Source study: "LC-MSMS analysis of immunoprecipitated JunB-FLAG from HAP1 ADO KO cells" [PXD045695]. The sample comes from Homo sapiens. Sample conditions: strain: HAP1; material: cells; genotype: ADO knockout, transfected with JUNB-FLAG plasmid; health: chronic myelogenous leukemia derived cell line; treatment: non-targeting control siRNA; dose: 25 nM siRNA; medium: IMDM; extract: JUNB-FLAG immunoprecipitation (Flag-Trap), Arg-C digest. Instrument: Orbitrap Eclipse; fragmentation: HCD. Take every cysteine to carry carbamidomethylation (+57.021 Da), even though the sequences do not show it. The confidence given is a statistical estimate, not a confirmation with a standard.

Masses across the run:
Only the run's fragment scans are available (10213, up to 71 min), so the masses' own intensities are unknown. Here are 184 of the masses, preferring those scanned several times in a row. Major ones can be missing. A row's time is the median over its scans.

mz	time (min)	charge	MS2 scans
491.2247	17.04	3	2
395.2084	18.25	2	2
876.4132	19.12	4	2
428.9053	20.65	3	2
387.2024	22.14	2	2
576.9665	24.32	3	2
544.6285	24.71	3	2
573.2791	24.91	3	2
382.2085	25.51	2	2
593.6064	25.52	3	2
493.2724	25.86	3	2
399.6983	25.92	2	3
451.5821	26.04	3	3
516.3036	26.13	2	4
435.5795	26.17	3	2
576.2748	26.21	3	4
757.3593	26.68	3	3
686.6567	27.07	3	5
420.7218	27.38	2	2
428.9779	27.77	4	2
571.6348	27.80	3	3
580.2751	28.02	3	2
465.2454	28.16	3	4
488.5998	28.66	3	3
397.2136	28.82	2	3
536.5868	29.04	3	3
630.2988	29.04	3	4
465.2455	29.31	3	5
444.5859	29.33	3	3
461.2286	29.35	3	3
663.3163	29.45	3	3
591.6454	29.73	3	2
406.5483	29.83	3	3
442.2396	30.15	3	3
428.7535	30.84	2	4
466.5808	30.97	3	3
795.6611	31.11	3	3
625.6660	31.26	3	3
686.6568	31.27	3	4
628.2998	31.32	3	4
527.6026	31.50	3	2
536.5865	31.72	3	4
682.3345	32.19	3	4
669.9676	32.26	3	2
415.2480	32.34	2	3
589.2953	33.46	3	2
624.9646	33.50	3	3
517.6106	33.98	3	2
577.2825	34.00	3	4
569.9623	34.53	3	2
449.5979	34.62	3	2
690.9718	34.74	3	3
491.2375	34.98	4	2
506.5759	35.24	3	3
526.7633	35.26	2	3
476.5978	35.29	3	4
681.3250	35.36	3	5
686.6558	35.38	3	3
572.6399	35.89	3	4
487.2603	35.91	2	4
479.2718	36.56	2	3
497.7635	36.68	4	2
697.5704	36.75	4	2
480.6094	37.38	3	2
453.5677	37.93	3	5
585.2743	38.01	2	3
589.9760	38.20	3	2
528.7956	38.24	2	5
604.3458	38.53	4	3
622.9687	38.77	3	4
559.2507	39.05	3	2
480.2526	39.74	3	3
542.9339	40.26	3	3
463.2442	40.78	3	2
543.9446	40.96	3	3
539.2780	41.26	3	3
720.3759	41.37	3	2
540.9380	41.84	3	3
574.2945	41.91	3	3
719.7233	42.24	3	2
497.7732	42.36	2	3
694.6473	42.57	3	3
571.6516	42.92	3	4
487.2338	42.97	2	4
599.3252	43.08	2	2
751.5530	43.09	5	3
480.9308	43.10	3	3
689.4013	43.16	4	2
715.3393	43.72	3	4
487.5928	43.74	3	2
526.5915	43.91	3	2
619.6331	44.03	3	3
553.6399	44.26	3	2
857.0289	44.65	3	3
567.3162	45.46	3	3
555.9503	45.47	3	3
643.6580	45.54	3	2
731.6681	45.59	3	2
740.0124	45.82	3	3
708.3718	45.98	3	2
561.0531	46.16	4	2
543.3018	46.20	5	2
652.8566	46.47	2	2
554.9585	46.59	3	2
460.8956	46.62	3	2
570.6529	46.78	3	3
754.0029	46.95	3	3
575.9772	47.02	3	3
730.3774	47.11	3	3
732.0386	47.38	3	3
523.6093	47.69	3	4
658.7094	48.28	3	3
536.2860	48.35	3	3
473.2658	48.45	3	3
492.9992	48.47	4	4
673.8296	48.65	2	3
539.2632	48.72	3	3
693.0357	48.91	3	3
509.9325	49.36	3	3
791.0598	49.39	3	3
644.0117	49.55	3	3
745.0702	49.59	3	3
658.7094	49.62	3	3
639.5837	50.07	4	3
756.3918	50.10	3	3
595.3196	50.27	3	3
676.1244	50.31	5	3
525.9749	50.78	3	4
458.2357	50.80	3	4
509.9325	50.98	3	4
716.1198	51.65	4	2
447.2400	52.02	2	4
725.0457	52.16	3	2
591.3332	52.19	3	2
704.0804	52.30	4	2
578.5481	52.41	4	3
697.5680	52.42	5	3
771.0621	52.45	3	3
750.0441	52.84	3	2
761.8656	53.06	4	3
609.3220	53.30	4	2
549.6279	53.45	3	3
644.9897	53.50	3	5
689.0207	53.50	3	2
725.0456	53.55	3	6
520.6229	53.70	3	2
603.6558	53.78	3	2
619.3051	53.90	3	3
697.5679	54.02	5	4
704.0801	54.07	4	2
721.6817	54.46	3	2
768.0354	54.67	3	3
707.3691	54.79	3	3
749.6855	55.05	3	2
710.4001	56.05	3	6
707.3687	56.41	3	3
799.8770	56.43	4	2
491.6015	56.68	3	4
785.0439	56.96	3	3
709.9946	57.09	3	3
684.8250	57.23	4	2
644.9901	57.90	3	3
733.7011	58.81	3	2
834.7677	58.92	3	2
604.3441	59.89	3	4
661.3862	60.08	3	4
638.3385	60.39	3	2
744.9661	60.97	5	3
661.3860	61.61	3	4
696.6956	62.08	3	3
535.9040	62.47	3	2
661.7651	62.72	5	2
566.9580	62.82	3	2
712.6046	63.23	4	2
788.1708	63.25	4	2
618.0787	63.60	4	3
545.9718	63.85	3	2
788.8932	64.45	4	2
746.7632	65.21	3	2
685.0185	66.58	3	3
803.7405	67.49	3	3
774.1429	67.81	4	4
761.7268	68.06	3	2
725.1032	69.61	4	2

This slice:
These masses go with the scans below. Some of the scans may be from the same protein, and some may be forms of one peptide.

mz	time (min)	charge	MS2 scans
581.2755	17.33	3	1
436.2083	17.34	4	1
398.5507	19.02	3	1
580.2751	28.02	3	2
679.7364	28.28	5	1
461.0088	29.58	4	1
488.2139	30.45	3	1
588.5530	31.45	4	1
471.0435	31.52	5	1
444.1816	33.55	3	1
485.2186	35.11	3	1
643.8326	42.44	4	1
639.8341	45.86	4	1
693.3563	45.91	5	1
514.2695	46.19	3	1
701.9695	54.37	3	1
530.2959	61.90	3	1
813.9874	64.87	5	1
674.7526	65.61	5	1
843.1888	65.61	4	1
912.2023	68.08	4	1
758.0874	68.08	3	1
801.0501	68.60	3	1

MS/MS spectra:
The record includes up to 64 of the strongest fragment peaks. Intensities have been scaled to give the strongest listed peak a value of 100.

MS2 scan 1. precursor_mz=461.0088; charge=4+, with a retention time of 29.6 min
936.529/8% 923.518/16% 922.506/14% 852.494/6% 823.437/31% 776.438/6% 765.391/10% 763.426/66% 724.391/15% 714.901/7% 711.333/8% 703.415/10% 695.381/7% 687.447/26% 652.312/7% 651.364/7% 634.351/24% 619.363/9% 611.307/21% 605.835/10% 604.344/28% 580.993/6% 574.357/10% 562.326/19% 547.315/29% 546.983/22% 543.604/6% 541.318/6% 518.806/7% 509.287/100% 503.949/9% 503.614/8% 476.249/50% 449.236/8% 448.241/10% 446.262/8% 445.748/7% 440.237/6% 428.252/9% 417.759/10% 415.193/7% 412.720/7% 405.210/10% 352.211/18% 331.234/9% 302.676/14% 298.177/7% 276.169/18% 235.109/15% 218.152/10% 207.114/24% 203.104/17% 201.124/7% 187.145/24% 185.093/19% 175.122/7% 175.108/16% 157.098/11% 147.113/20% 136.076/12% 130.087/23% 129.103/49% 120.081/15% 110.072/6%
Hits:
1. TTLPERPLTEVKAETR (very high, 99%)
Protein: Serine/threonine-protein phosphatase 1 regulatory subunit 10 (PPP1R10, Q96QC0)
Annotated peaks: 175.11 is a2 | 175.12 is y1 | 185.09 is b2-H2O | 203.10 is b2 | 276.17 is y2 | 298.18 is b3-H2O | 302.68 is y5++ | 352.21 is y6++ | 405.21 is y3 | 428.25 is int(EVKA) | 476.25 is y4 | 509.29 is y13+++ | 546.98 is y14+++ | 547.32 is y14+++ M+1 | 604.34 is y5 | 703.42 is y6 | 714.90 is y12++ | 763.43 is y13++

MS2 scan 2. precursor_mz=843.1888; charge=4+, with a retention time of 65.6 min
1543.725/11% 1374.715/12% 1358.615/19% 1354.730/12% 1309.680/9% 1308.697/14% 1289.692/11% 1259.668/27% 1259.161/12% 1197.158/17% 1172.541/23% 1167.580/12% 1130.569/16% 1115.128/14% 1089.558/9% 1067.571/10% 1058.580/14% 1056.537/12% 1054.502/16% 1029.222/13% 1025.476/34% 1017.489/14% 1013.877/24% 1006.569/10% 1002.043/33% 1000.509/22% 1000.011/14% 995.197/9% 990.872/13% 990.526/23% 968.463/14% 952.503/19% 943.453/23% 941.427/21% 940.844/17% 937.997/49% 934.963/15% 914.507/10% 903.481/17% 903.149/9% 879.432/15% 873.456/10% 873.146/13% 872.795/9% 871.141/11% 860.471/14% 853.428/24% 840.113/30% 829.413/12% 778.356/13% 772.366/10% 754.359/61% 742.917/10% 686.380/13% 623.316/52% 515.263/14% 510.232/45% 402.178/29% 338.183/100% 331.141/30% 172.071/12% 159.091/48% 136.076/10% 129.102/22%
Hits:
1. SGWALNMKELKLLQTIGKGEFGDVMLGDYR (very high, 99%)
Protein: Tyrosine-protein kinase CSK (CSK, P41240)
Annotated peaks: 136.08 is immonium Y | 159.09 is immonium W | 331.14 is b3 | 338.18 is y2 | 402.18 is b4 | 510.23 is y4 | 515.26 is b5 | 623.32 is y5 | 686.38 is b12++ | 742.92 is b13++ | 754.36 is y6 | 772.37 is y14++ | 853.43 is y7 | 872.80 is b24+++ | 879.43 is y16++ | 943.45 is y17++ | 952.50 is y25+++ | 968.46 is y8 | 1000.01 is y18++ | 1000.51 is y18++ M+1 | 1006.57 is b18++ | 1013.88 is y27+++ | 1017.49 is b9 | 1025.48 is y9 | 1056.54 is y19++ | 1130.57 is b10 | 1172.54 is y10 | 1259.16 is b23++ | 1259.67 is b23++ M+1 | 1308.70 is b24++ | 1354.73 is b12-NH3 | 1358.62 is y12 | 1543.73 is y14

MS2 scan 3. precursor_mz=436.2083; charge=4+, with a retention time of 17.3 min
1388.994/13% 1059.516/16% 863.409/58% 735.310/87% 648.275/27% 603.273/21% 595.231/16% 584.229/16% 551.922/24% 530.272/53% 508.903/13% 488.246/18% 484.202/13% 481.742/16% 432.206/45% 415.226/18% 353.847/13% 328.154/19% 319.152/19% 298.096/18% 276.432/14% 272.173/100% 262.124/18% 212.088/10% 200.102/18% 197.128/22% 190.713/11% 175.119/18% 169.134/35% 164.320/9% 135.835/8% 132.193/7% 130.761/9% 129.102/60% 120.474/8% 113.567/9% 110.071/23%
Hits:
1. AQCHSVPVKSCSEPR (very high, 99%)
Protein: Tissue-type plasminogen activator (PLAT, P00750)
Annotated peaks: 110.07 is immonium H | 169.13 is int(VP-CO) | 175.12 is y1 | 197.13 is int(VP) | 200.10 is b2 | 272.17 is y2 | 298.10 is int(CH) | 353.85 is y9+++ | 432.21 is y7++ | 481.74 is y8++ | 484.20 is int(CHSV) | 488.25 is y4 | 530.27 is y9++ | 584.23 is b5 | 648.28 is y5 | 735.31 is y6 | 863.41 is y7 | 1059.52 is y9

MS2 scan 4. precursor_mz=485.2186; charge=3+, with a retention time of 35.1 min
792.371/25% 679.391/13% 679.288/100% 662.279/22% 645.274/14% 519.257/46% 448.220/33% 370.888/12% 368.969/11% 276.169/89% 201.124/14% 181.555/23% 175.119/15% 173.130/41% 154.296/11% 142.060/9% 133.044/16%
Hits:
1. TVTDNMLCAGDTR (very high, 99%)
Protein: Tissue-type plasminogen activator (PLAT, P00750)
Annotated peaks: 133.04 is immonium C(cam) | 173.13 is a2 | 175.12 is y1 | 201.12 is b2 | 276.17 is y2 | 448.22 is y4 | 519.26 is y5 | 662.28 is b6 | 679.29 is y6 | 792.37 is y7

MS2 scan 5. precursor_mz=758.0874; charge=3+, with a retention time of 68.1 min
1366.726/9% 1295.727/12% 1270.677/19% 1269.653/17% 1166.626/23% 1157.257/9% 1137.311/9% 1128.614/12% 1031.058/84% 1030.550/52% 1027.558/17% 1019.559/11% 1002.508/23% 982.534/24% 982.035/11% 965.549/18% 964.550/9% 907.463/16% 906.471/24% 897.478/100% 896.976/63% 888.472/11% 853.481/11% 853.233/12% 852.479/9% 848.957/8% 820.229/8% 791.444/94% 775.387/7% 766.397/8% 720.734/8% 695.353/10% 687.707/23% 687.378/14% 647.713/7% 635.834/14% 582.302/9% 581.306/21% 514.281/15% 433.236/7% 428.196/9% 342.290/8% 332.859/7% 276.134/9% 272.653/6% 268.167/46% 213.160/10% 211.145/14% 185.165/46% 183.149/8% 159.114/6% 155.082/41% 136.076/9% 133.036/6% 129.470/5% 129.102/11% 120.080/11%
Hits:
1. IVPGLPSGWAKFLDPITGTFR (high, 90%)
Protein: Ubiquitin carboxyl-terminal hydrolase 8 (USP8, P40818)
Annotated peaks: 120.08 is immonium F | 185.17 is a2 | 213.16 is b2 | 268.17 is int(PGL) | 428.20 is int(PSGW) | 581.31 is y5 | 791.44 is y7 | 896.98 is y16++ | 897.48 is y16++ M+1 | 906.47 is y8 | 982.04 is y18++ | 982.53 is y18++ M+1 | 1019.56 is y9 | 1030.55 is y19++ | 1031.06 is y19++ M+1 | 1166.63 is y10

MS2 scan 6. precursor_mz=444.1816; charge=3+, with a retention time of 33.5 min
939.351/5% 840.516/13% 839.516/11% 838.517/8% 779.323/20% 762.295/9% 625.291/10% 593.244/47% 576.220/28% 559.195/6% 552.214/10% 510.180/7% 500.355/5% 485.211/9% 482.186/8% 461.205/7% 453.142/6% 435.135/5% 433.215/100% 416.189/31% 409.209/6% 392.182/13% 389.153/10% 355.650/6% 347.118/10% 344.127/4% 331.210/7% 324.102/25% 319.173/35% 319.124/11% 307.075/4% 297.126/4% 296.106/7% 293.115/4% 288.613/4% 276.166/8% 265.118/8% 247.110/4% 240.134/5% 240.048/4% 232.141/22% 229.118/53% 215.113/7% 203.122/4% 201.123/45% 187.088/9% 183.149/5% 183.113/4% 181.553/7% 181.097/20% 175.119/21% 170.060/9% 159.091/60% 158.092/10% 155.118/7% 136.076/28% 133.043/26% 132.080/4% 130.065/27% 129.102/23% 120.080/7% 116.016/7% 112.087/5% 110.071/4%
Hits:
1. VEYCWCNSGR (very high, 99%)
Protein: Tissue-type plasminogen activator (PLAT, P00750)
Annotated peaks: 112.09 is immonium R-NH3 | 133.04 is immonium C(cam) | 136.08 is immonium Y | 158.09 is y1-NH3 | 159.09 is immonium W | 175.12 is y1 | 201.12 is a2 | 215.11 is y2-NH3 | 229.12 is b2 | 232.14 is y2 | 265.12 is int(EY-CO) | 288.61 is y5-NH3++ | 293.12 is int(EY) | 296.11 is int(YC-CO) | 297.13 is y5++ | 319.12 is int(CW-CO) | 319.17 is y3 | 324.10 is int(YC) | 347.12 is int(CW) | 392.18 is b3 | 416.19 is y4-NH3 | 433.22 is y4 | 435.14 is int(EYC-H2O) | 453.14 is int(EYC) | 510.18 is int(YCW) | 552.21 is b4 | 576.22 is y5-NH3 | 593.24 is y5 | 762.30 is y6-NH3 | 779.32 is y6 | 939.35 is y7

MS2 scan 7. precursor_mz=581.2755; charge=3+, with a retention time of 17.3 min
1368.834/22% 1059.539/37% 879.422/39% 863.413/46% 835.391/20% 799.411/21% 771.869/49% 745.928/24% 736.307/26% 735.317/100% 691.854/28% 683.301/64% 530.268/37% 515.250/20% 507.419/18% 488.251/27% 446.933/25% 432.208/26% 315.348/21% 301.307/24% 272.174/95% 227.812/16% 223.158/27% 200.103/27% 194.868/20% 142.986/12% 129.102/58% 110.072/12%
The same neutral mass as scan 3, in a different charge state and at about the same time. Recurring here: scan 3's b2, y2, y4, y6, y7, y7++, y9 and y9++.
Hits:
1. AQCHSVPVKSCSEPR (very high, 99%)
Protein: Tissue-type plasminogen activator (PLAT, P00750)
Annotated peaks: 110.07 is immonium H | 200.10 is b2 | 272.17 is y2 | 432.21 is y7++ | 488.25 is y4 | 530.27 is y9++ | 683.30 is b6 | 691.85 is y12++ | 735.32 is y6 | 771.87 is y13++ | 863.41 is y7 | 879.42 is b8 | 1059.54 is y9

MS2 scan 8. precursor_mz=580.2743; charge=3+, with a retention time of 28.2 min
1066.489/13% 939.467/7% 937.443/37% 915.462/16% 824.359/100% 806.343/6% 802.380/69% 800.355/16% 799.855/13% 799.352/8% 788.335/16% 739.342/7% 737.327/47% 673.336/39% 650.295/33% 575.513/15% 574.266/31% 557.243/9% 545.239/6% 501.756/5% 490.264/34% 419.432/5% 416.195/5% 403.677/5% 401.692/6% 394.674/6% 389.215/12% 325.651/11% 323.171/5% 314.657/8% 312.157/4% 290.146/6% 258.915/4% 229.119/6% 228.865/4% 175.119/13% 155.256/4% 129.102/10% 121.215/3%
Hits:
1. KEMGQVEISSCTVDR (very high, 99%)
Protein: Tumor necrosis factor receptor superfamily member 1A (TNFRSF1A, P19438)
Annotated peaks: 175.12 is y1 | 229.12 is int(VE) | 290.15 is y2 | 325.65 is y5++ | 389.22 is y3 | 401.69 is b7++ | 403.68 is y7-H2O++ | 416.20 is int(MGQV) | 490.26 is y4 | 501.76 is b9++ | 557.24 is b5-NH3 | 574.27 is b5 | 650.30 is y5 | 673.34 is b6 | 737.33 is y6 | 802.38 is b7 | 806.34 is y7-H2O | 824.36 is y7 | 915.46 is b8 | 937.44 is y8 | 1066.49 is y9

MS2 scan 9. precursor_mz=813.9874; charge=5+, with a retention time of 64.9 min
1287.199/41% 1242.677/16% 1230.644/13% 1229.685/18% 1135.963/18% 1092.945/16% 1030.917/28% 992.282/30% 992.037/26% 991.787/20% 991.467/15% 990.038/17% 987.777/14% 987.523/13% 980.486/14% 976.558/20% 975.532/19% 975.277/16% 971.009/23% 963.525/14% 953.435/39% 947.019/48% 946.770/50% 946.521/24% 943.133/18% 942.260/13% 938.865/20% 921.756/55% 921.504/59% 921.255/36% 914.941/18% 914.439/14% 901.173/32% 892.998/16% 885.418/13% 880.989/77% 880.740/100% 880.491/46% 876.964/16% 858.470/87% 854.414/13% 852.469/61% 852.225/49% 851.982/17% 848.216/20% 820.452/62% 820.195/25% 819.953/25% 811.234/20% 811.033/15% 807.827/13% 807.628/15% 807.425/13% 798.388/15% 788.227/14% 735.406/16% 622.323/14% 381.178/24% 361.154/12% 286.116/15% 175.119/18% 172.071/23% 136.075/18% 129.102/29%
Hits:
1. TVCLPPADLQLPDWTECELSGYGKHEALSPFYSER (low, 60%)
Protein: Tissue-type plasminogen activator (PLAT, P00750), if the peptide is right
Annotated peaks: 136.08 is immonium Y | 175.12 is y1 | 361.15 is b3 | 798.39 is y6 | 854.41 is b8 | 885.42 is y7 | 914.44 is y16++ | 914.94 is y16++ M+1 | 953.44 is y24+++ | 980.49 is y8-H2O

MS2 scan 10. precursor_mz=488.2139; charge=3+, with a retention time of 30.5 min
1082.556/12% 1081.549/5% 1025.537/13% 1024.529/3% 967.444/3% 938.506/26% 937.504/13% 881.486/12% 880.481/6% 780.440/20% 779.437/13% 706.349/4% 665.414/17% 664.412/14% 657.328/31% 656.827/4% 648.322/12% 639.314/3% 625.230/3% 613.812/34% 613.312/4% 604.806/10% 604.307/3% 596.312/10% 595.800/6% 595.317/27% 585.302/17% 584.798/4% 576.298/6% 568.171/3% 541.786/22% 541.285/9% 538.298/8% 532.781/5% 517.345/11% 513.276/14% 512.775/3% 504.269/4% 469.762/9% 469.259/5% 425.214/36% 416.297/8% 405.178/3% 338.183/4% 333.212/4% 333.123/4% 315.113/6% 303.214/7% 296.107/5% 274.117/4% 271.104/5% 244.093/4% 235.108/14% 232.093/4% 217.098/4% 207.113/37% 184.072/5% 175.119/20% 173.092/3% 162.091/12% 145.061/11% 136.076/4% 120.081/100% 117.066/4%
Hits:
1. ATCYEDQGISYR (very high, 99%)
Protein: Tissue-type plasminogen activator (PLAT, P00750)
Annotated peaks: 136.08 is immonium Y | 173.09 is b2 | 175.12 is y1 | 315.11 is b3-H2O | 333.12 is b3 | 338.18 is y2 | 425.21 is y3 | 538.30 is y4 | 595.32 is y5 | 625.23 is b5 | 706.35 is y6-NH3 | 967.44 is y8

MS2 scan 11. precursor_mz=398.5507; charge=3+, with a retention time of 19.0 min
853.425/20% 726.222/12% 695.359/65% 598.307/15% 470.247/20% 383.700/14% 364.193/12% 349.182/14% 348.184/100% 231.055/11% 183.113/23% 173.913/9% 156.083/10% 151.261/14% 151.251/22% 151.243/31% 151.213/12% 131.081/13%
Hits:
1. AGVISAPQSHAR (high, 90%)
Protein: Synaptojanin-1 (SYNJ1, O43426)
Annotated peaks: 348.18 is y6++ | 383.70 is y7++ | 470.25 is y4 | 598.31 is y5 | 695.36 is y6 | 853.43 is y8

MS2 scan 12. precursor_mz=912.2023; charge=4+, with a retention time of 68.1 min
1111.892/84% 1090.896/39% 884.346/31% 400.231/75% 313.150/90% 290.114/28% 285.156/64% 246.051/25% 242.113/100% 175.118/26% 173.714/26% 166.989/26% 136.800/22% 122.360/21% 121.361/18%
Hits:
1. SPGAPGPLTLKEVEELEQLTQQLM[+15.9949]QDMEHPQR (very low, 30%)
2. SPGAPGPLTLKEVEELEQLTQQLMQDM[+15.9949]EHPQR (very low, 25%)
Too few site-determining ions to place the modification firmly.
Protein: Zyxin (ZYX, Q15942), if the peptide is right
Annotated peaks for the first candidate: 175.12 is y1 | 242.11 is b3 | 285.16 is a4 | 313.15 is b4 | 400.23 is y3 | 1111.89 is y28+++

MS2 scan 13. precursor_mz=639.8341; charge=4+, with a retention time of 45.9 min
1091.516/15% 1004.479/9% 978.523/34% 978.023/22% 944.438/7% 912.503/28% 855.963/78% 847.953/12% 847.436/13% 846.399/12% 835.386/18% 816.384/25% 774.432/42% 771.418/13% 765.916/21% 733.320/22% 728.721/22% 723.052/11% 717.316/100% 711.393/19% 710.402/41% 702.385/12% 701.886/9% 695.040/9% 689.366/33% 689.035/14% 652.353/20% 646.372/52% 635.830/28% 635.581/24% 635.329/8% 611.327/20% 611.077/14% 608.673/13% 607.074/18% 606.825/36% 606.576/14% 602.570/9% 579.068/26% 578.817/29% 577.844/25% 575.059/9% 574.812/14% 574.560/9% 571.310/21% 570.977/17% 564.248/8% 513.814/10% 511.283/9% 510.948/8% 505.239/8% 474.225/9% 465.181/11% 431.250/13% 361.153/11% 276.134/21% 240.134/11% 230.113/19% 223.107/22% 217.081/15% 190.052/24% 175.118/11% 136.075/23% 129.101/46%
Hits:
1. DEKTQMIYQQHQSWLRPVLR (very high, 99%)
Protein: Tissue-type plasminogen activator (PLAT, P00750)
Annotated peaks: 136.08 is immonium Y | 175.12 is y1 | 217.08 is a2 | 230.11 is int(TQ) | 361.15 is int(TQM) | 431.25 is y10+++ | 474.23 is b4 | 505.24 is b8++ | 513.81 is y8++ | 570.98 is y13+++ | 571.31 is y13+++ M+1 | 577.84 is y9++ | 578.82 is y18++++ | 579.07 is y18++++ M+1 | 608.67 is y14+++ | 611.08 is y19++++ | 611.33 is y19++++ M+1 | 635.33 is parent-H2O++++ | 635.58 is parent-NH3++++ | 635.83 is parent-NH3++++ M+1 | 646.37 is y10++ | 652.35 is y15+++ | 695.04 is y16+++ | 701.89 is y11-NH3++ | 702.39 is y11-NH3++ M+1 | 710.40 is y11++ | 728.72 is y17+++ | 733.32 is b6 | 765.92 is y12-NH3++ | 771.42 is y18+++ | 774.43 is y12++ | 846.40 is b7 | 855.96 is y13++ | 912.50 is y14++ | 978.02 is y15++ | 978.52 is y15++ M+1

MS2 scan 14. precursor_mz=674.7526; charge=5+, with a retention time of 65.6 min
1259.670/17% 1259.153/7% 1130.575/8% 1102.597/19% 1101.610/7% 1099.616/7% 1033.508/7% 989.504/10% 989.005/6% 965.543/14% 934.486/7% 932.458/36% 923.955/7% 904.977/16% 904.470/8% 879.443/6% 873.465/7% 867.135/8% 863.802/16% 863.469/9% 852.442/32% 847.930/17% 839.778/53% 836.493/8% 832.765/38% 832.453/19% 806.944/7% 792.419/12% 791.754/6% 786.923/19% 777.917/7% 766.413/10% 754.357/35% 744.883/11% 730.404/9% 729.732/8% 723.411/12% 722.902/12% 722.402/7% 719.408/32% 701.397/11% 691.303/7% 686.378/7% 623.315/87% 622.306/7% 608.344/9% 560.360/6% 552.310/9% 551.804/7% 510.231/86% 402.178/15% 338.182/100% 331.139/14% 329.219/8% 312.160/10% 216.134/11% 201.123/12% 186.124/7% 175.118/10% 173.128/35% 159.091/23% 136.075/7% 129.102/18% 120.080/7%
Same neutral mass as scan 2, in a different charge state and at about the same time. The peaks in common include that scan's b10, b12++, b23++, y2, y4, y5, y6 and y16++.
Hits:
1. SGWALNMKELKLLQTIGKGEFGDVMLGDYR (high, 90%)
Protein: Tyrosine-protein kinase CSK (CSK, P41240)
Annotated peaks: 120.08 is immonium F | 136.08 is immonium Y | 159.09 is immonium W | 175.12 is y1 | 186.12 is int(GK) | 312.16 is y5++ | 331.14 is b3 | 338.18 is y2 | 402.18 is b4 | 510.23 is y4 | 623.32 is y5 | 686.38 is b12++ | 754.36 is y6 | 806.94 is b14++ | 839.78 is b23+++ | 879.44 is y16++ | 1099.62 is b20++ | 1130.58 is b10 | 1259.15 is b23++
Probable second peptide in the scan: SLGKYGIICMEDLIHEIYTVGKR, 4+, precursor 674.60. Ions: 201.12 is b2 | 719.41 is b7 | 723.41 is y6 | 965.54 is y8 | 1102.60 is y9

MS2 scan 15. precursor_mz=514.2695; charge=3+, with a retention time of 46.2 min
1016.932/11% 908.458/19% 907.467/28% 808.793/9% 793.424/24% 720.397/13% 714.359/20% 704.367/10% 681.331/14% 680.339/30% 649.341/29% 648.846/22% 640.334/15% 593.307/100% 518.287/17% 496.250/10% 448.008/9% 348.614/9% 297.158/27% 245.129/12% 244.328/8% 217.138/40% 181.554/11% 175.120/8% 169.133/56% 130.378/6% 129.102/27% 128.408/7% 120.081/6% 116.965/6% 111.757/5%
Hits:
1. LMGGFKNLSPSFSR (very high, 99%)
Protein: Lysine-rich nucleolar protein 1 (KNOP1, Q1ED39)
Annotated peaks: 120.08 is immonium F | 175.12 is y1 | 217.14 is a2 | 245.13 is b2 | 297.16 is y5++ | 496.25 is y4 | 518.29 is y9++ | 593.31 is y5 | 640.33 is b12++ | 648.85 is y12++ | 680.34 is y6 | 714.36 is y13++ | 793.42 is y7 | 907.47 is y8

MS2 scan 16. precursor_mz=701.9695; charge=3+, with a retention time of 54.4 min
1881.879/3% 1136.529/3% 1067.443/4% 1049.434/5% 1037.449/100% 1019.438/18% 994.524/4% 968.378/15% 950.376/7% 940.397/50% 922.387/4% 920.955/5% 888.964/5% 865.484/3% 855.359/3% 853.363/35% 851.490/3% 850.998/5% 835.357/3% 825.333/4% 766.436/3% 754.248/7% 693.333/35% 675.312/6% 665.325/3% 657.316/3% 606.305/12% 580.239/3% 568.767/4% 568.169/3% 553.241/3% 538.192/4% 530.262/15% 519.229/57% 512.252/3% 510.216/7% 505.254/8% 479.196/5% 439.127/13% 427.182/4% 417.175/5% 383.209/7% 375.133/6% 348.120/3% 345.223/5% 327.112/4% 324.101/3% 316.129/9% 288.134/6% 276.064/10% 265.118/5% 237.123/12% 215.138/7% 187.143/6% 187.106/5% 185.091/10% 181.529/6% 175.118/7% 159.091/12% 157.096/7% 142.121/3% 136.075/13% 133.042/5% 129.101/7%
Hits:
1. LTWEYCDVPSCSTCGLR (very high, 99%)
Protein: Tissue-type plasminogen activator (PLAT, P00750)
Annotated peaks: 133.04 is immonium C(cam) | 136.08 is immonium Y | 157.10 is int(PS-CO) | 159.09 is immonium W | 175.12 is y1 | 185.09 is int(PS) | 187.14 is a2 | 215.14 is b2 | 276.06 is int(CD) | 288.13 is int(TW) | 316.13 is int(WE) | 324.10 is int(YC) | 345.22 is y3 | 375.13 is int(CDV) | 383.21 is b3-H2O | 417.18 is int(TWE) | 427.18 is y7++ | 439.13 is int(YCD) | 479.20 is int(WEY) | 505.25 is y4 | 510.22 is y9-H2O++ | 512.25 is b4-H2O | 519.23 is y9++ | 530.26 is b4 | 568.17 is int(EYCD) | 568.77 is y10++ | 580.24 is int(TWEY) | 606.31 is y5 | 665.33 is a5 | 675.31 is b5-H2O | 693.33 is b5 | 835.36 is b6-H2O | 853.36 is b6 | 922.39 is y8-H2O | 940.40 is y8 | 950.38 is b7-H2O | 968.38 is b7 | 1019.44 is y9-H2O | 1037.45 is y9 | 1049.43 is b8-H2O | 1067.44 is b8 | 1136.53 is y10

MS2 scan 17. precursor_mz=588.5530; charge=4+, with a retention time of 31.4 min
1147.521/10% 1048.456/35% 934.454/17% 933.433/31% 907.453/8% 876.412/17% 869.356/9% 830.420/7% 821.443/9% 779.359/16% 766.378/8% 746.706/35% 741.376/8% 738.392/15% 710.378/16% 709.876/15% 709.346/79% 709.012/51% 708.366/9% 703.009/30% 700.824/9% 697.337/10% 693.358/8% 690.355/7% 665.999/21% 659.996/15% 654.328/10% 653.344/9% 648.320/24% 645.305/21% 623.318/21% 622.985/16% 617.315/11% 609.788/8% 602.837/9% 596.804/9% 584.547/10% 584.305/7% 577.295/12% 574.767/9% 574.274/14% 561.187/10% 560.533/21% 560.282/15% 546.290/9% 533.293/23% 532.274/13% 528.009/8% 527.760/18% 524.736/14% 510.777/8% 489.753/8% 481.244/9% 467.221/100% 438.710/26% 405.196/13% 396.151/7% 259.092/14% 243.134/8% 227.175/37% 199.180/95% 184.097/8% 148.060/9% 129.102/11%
Hits:
1. LLEEHAKLQAAVDGPMDKKEE (very high, 99%)
Protein: B-cell receptor-associated protein 31 (BCAP31, P51572)
Annotated peaks: 148.06 is y1 | 199.18 is a2 | 227.18 is b2 | 243.13 is int(LE) | 259.09 is y2-H2O | 396.15 is int(EEH) | 405.20 is y3 | 438.71 is y7++ | 467.22 is y8++ | 524.74 is y9++ | 533.29 is y4 | 560.28 is y20++++ | 560.53 is y20++++ M+1 | 574.27 is y10++ | 577.30 is y16+++ | 602.84 is b11++ | 609.79 is y11++ | 622.99 is y17+++ | 623.32 is y17+++ M+1 | 645.31 is y12++ | 648.32 is y5 | 666.00 is y18+++ | 693.36 is b6 | 700.82 is y13-NH3++ | 709.01 is y19+++ | 709.35 is y19+++ M+1 | 709.88 is b13++ | 710.38 is b13++ M+1 | 738.39 is b14++ | 746.71 is y20+++ | 779.36 is y6 | 821.44 is b7 | 876.41 is y7 | 933.43 is y8 | 1048.46 is y9 | 1147.52 is y10

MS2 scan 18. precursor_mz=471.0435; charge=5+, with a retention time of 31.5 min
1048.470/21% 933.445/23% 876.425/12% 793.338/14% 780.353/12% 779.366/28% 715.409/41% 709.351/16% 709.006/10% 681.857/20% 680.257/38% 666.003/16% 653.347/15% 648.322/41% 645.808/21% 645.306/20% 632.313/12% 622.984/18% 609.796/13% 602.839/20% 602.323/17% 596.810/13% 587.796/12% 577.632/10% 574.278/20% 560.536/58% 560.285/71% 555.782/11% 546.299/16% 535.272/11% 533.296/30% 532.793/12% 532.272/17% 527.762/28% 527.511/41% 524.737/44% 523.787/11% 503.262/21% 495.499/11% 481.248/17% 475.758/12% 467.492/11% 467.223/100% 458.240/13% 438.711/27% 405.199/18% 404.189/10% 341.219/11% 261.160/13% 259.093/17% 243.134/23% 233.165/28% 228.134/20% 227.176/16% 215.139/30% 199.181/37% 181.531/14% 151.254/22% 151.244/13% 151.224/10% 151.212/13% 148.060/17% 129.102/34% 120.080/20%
The same neutral mass as scan 17, in a different charge state and at about the same time. The peaks in common include scan 17's y9, y9++, y10++, y11++, y12++, y17+++, y18+++ and y19+++.
Hits:
1. LLEEHAKLQAAVDGPMDKKEE (very high, 99%)
Protein: B-cell receptor-associated protein 31 (BCAP31, P51572)
Annotated peaks: 148.06 is y1 | 199.18 is a2 | 227.18 is b2 | 259.09 is y2-H2O | 405.20 is y3 | 438.71 is y7++ | 467.22 is y8++ | 524.74 is y9++ | 533.30 is y4 | 574.28 is y10++ | 602.84 is b11++ | 609.80 is y11++ | 622.98 is y17+++ | 645.31 is y12++ | 645.81 is y12++ M+1 | 648.32 is y5 | 666.00 is y18+++ | 709.01 is y19+++ | 779.37 is y6 | 876.43 is y7 | 933.45 is y8 | 1048.47 is y9

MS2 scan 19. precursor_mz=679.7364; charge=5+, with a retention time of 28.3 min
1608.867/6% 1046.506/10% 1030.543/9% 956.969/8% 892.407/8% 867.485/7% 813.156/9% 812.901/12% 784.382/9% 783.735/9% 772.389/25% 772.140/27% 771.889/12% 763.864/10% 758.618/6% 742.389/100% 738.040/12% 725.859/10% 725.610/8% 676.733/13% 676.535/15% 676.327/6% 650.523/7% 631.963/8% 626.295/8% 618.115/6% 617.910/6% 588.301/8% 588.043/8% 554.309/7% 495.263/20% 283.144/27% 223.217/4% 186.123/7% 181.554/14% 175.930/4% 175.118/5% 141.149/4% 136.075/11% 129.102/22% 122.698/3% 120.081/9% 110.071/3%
Hits:
1. FYGKNSSYVHGGLDSNGKPADAVYGQKEIHR (high, 90%)
Protein: Ras GTPase-activating protein-binding protein 1 (G3BP1, Q13283)
Annotated peaks: 110.07 is immonium H | 120.08 is immonium F | 136.08 is immonium Y | 175.12 is y1 | 186.12 is int(GK) | 283.14 is a2 | 495.26 is y13+++ | 554.31 is y4 | 676.33 is parent-NH3^5 | 738.04 is y21+++ | 742.39 is y13++ | 783.74 is y22+++ | 784.38 is b7 | 867.49 is y7 | 892.41 is b17++ | 1030.54 is y8 | 1046.51 is b9

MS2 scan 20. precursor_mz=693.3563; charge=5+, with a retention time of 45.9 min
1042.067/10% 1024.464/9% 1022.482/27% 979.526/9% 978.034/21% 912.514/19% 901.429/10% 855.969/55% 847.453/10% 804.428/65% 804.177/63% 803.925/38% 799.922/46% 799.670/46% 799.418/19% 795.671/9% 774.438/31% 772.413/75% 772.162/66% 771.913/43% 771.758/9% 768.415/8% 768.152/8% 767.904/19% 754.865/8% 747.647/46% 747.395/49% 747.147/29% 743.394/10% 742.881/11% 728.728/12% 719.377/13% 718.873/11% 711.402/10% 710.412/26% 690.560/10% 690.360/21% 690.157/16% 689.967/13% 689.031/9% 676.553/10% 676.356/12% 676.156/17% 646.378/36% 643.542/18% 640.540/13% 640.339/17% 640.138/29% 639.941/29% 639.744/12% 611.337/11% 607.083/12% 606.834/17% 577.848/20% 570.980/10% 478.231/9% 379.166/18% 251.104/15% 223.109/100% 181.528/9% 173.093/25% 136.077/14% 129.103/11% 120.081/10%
Against scan 13, the neutral mass is about 906.44 Da heavier. Shared peaks include that scan's y10++, y11++, y12++, y13++, y13+++, y14++, y15++ and y17+++.
Hits:
1. SYQVICRDEKTQMIYQQHQSWLRPVLR (very high, 99%)
Protein: Tissue-type plasminogen activator (PLAT, P00750)
Annotated peaks: 136.08 is immonium Y | 223.11 is a2 | 251.10 is b2 | 379.17 is b3 | 478.23 is b4 | 570.98 is y13+++ | 577.85 is y9++ | 646.38 is y10++ | 710.41 is y11++ | 728.73 is y17+++ | 754.87 is b12++ | 774.44 is y12++ | 847.45 is y13-NH3++ | 855.97 is y13++ | 912.51 is y14++ | 978.03 is y15++ | 1022.48 is b8 | 1042.07 is y16++

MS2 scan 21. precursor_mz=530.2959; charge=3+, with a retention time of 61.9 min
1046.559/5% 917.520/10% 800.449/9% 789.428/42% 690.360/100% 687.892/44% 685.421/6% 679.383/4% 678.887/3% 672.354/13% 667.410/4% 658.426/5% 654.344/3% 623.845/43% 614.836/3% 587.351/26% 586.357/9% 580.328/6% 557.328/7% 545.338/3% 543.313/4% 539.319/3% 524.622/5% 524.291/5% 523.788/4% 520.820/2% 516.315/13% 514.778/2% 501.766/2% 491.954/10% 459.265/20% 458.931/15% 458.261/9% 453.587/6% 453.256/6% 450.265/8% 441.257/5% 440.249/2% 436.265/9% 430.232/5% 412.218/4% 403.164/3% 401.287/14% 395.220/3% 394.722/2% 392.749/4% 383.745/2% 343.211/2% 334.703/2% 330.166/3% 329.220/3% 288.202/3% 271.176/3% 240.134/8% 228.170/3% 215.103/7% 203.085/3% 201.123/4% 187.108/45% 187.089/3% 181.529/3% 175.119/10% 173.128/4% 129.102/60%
Hits:
1. VKDLLTMNEELKR (low, 55%)
Protein: Transcription initiation factor TFIID subunit 13 (TAF13, Q15543), if the peptide is right
Annotated peaks: 175.12 is y1 | 228.17 is b2 | 394.72 is y6++ | 524.29 is parent-H2O+++ | 524.62 is parent-NH3+++ | 545.34 is y4 | 614.84 is y10-H2O++ | 623.85 is y10++ | 672.35 is y11-H2O++

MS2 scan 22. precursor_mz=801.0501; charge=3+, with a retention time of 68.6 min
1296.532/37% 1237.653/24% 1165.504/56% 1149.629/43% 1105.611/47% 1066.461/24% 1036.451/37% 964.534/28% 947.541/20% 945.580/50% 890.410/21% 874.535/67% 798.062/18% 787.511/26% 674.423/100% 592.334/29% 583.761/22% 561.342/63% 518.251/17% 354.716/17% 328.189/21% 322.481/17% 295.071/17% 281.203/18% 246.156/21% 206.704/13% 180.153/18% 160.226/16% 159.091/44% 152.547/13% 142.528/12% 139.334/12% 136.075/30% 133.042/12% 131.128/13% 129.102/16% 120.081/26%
Hits:
1. LGSHTMDFFEMCASLITTLAR (high, 90%)
Protein: 5'-AMP-activated protein kinase catalytic subunit alpha-2 (PRKAA2, P54646)
Annotated peaks: 120.08 is immonium F | 133.04 is immonium C(cam) | 246.16 is y2 | 561.34 is y5 | 674.42 is y6 | 787.51 is y7 | 874.54 is y8 | 945.58 is y9 | 1036.45 is b9 | 1105.61 is y10 | 1165.50 is b10 | 1296.53 is b11

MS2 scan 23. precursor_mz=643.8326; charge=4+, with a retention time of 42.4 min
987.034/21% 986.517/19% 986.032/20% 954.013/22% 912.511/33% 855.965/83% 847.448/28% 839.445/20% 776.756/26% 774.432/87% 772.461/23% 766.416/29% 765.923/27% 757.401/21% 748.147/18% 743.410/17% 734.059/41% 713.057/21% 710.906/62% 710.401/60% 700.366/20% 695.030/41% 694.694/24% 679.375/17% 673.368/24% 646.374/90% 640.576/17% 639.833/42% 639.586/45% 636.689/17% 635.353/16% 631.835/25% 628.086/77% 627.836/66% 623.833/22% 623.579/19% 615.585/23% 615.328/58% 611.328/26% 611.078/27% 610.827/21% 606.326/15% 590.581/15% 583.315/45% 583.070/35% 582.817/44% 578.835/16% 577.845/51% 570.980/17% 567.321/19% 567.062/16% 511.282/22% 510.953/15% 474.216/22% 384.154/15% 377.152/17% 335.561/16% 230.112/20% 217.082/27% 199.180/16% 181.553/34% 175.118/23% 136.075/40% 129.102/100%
Compared with scan 13, the neutral mass is about 15.99 Da heavier. Recurring here: that scan's y1, y9++, y10++, y11++, y12++, y13++, y13+++ and y14++. Moved by the same mass, divided by the ion's charge: scan 13's y15++ to 986.03, y16+++ to 700.37, y17+++ to 734.06, y18+++ to 776.76, y18++++ to 582.82.
Hits:
1. DEKTQM[+15.9949]IYQQHQSWLRPVLR (very high, 99%)
Protein: Tissue-type plasminogen activator (PLAT, P00750)
Annotated peaks: 136.08 is immonium Y | 175.12 is y1 | 217.08 is a2 | 377.15 is int(TQM[+15.9949]) | 474.22 is b4 | 570.98 is y13+++ | 577.85 is y9++ | 582.82 is y18++++ | 583.07 is y18++++ M+1 | 627.84 is parent-CH4SO++++ | 628.09 is parent-CH4SO++++ M+1 | 639.59 is parent-NH3++++ | 639.83 is parent-NH3++++ M+1 | 646.37 is y10++ | 700.37 is y16+++ | 710.40 is y11++ | 710.91 is y11++ M+1 | 734.06 is y17+++ | 765.92 is y12-NH3++ | 774.43 is y12++ | 776.76 is y18+++ | 847.45 is y13-NH3++ | 855.97 is y13++ | 912.51 is y14++ | 986.03 is y15++

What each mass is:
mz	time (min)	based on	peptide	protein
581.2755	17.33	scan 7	AQCHSVPVKSCSEPR	PLAT
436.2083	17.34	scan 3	AQCHSVPVKSCSEPR	PLAT
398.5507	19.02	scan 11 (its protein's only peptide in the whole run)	AGVISAPQSHAR	SYNJ1 (rests on one peptide)
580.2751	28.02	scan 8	KEMGQVEISSCTVDR	TNFRSF1A
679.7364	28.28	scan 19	FYGKNSSYVHGGLDSNGKPADAVYGQKEIHR	G3BP1
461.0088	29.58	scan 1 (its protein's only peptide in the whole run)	TTLPERPLTEVKAETR	PPP1R10 (rests on one peptide)
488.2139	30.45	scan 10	ATCYEDQGISYR	PLAT
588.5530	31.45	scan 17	LLEEHAKLQAAVDGPMDKKEE	BCAP31
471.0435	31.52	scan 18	LLEEHAKLQAAVDGPMDKKEE	BCAP31
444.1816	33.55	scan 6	VEYCWCNSGR	PLAT
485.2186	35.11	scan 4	TVTDNMLCAGDTR	PLAT
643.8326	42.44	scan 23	DEKTQM[+15.9949]IYQQHQSWLRPVLR	PLAT
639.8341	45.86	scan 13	DEKTQMIYQQHQSWLRPVLR	PLAT
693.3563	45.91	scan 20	SYQVICRDEKTQMIYQQHQSWLRPVLR	PLAT
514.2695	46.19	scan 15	LMGGFKNLSPSFSR	KNOP1
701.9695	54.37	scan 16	LTWEYCDVPSCSTCGLR	PLAT
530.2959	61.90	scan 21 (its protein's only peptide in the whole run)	VKDLLTMNEELKR (uncertain)	TAF13, if the peptide is right (rests on one peptide)
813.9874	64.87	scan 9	TVCLPPADLQLPDWTECELSGYGKHEALSPFYSER (uncertain)	PLAT, if the peptide is right
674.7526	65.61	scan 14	SGWALNMKELKLLQTIGKGEFGDVMLGDYR	CSK
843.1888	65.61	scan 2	SGWALNMKELKLLQTIGKGEFGDVMLGDYR	CSK
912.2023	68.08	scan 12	SPGAPGPLTLKEVEELEQLTQQLM[+15.9949]QDMEHPQR (only a guess)	ZYX, if the peptide is right
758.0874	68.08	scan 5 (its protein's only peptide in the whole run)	IVPGLPSGWAKFLDPITGTFR	USP8 (rests on one peptide)
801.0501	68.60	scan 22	LGSHTMDFFEMCASLITTLAR	PRKAA2

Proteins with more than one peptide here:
- Scans 3, 4, 6, 7, 10, 13, 16, 20 and 23: 7 peptides of Tissue-type plasminogen activator (PLAT, P00750). These scans cover residues 36-62, 66-90, 125-136, 286-302 and 485-497 of its 562 residues. Scan 9 may belong here too.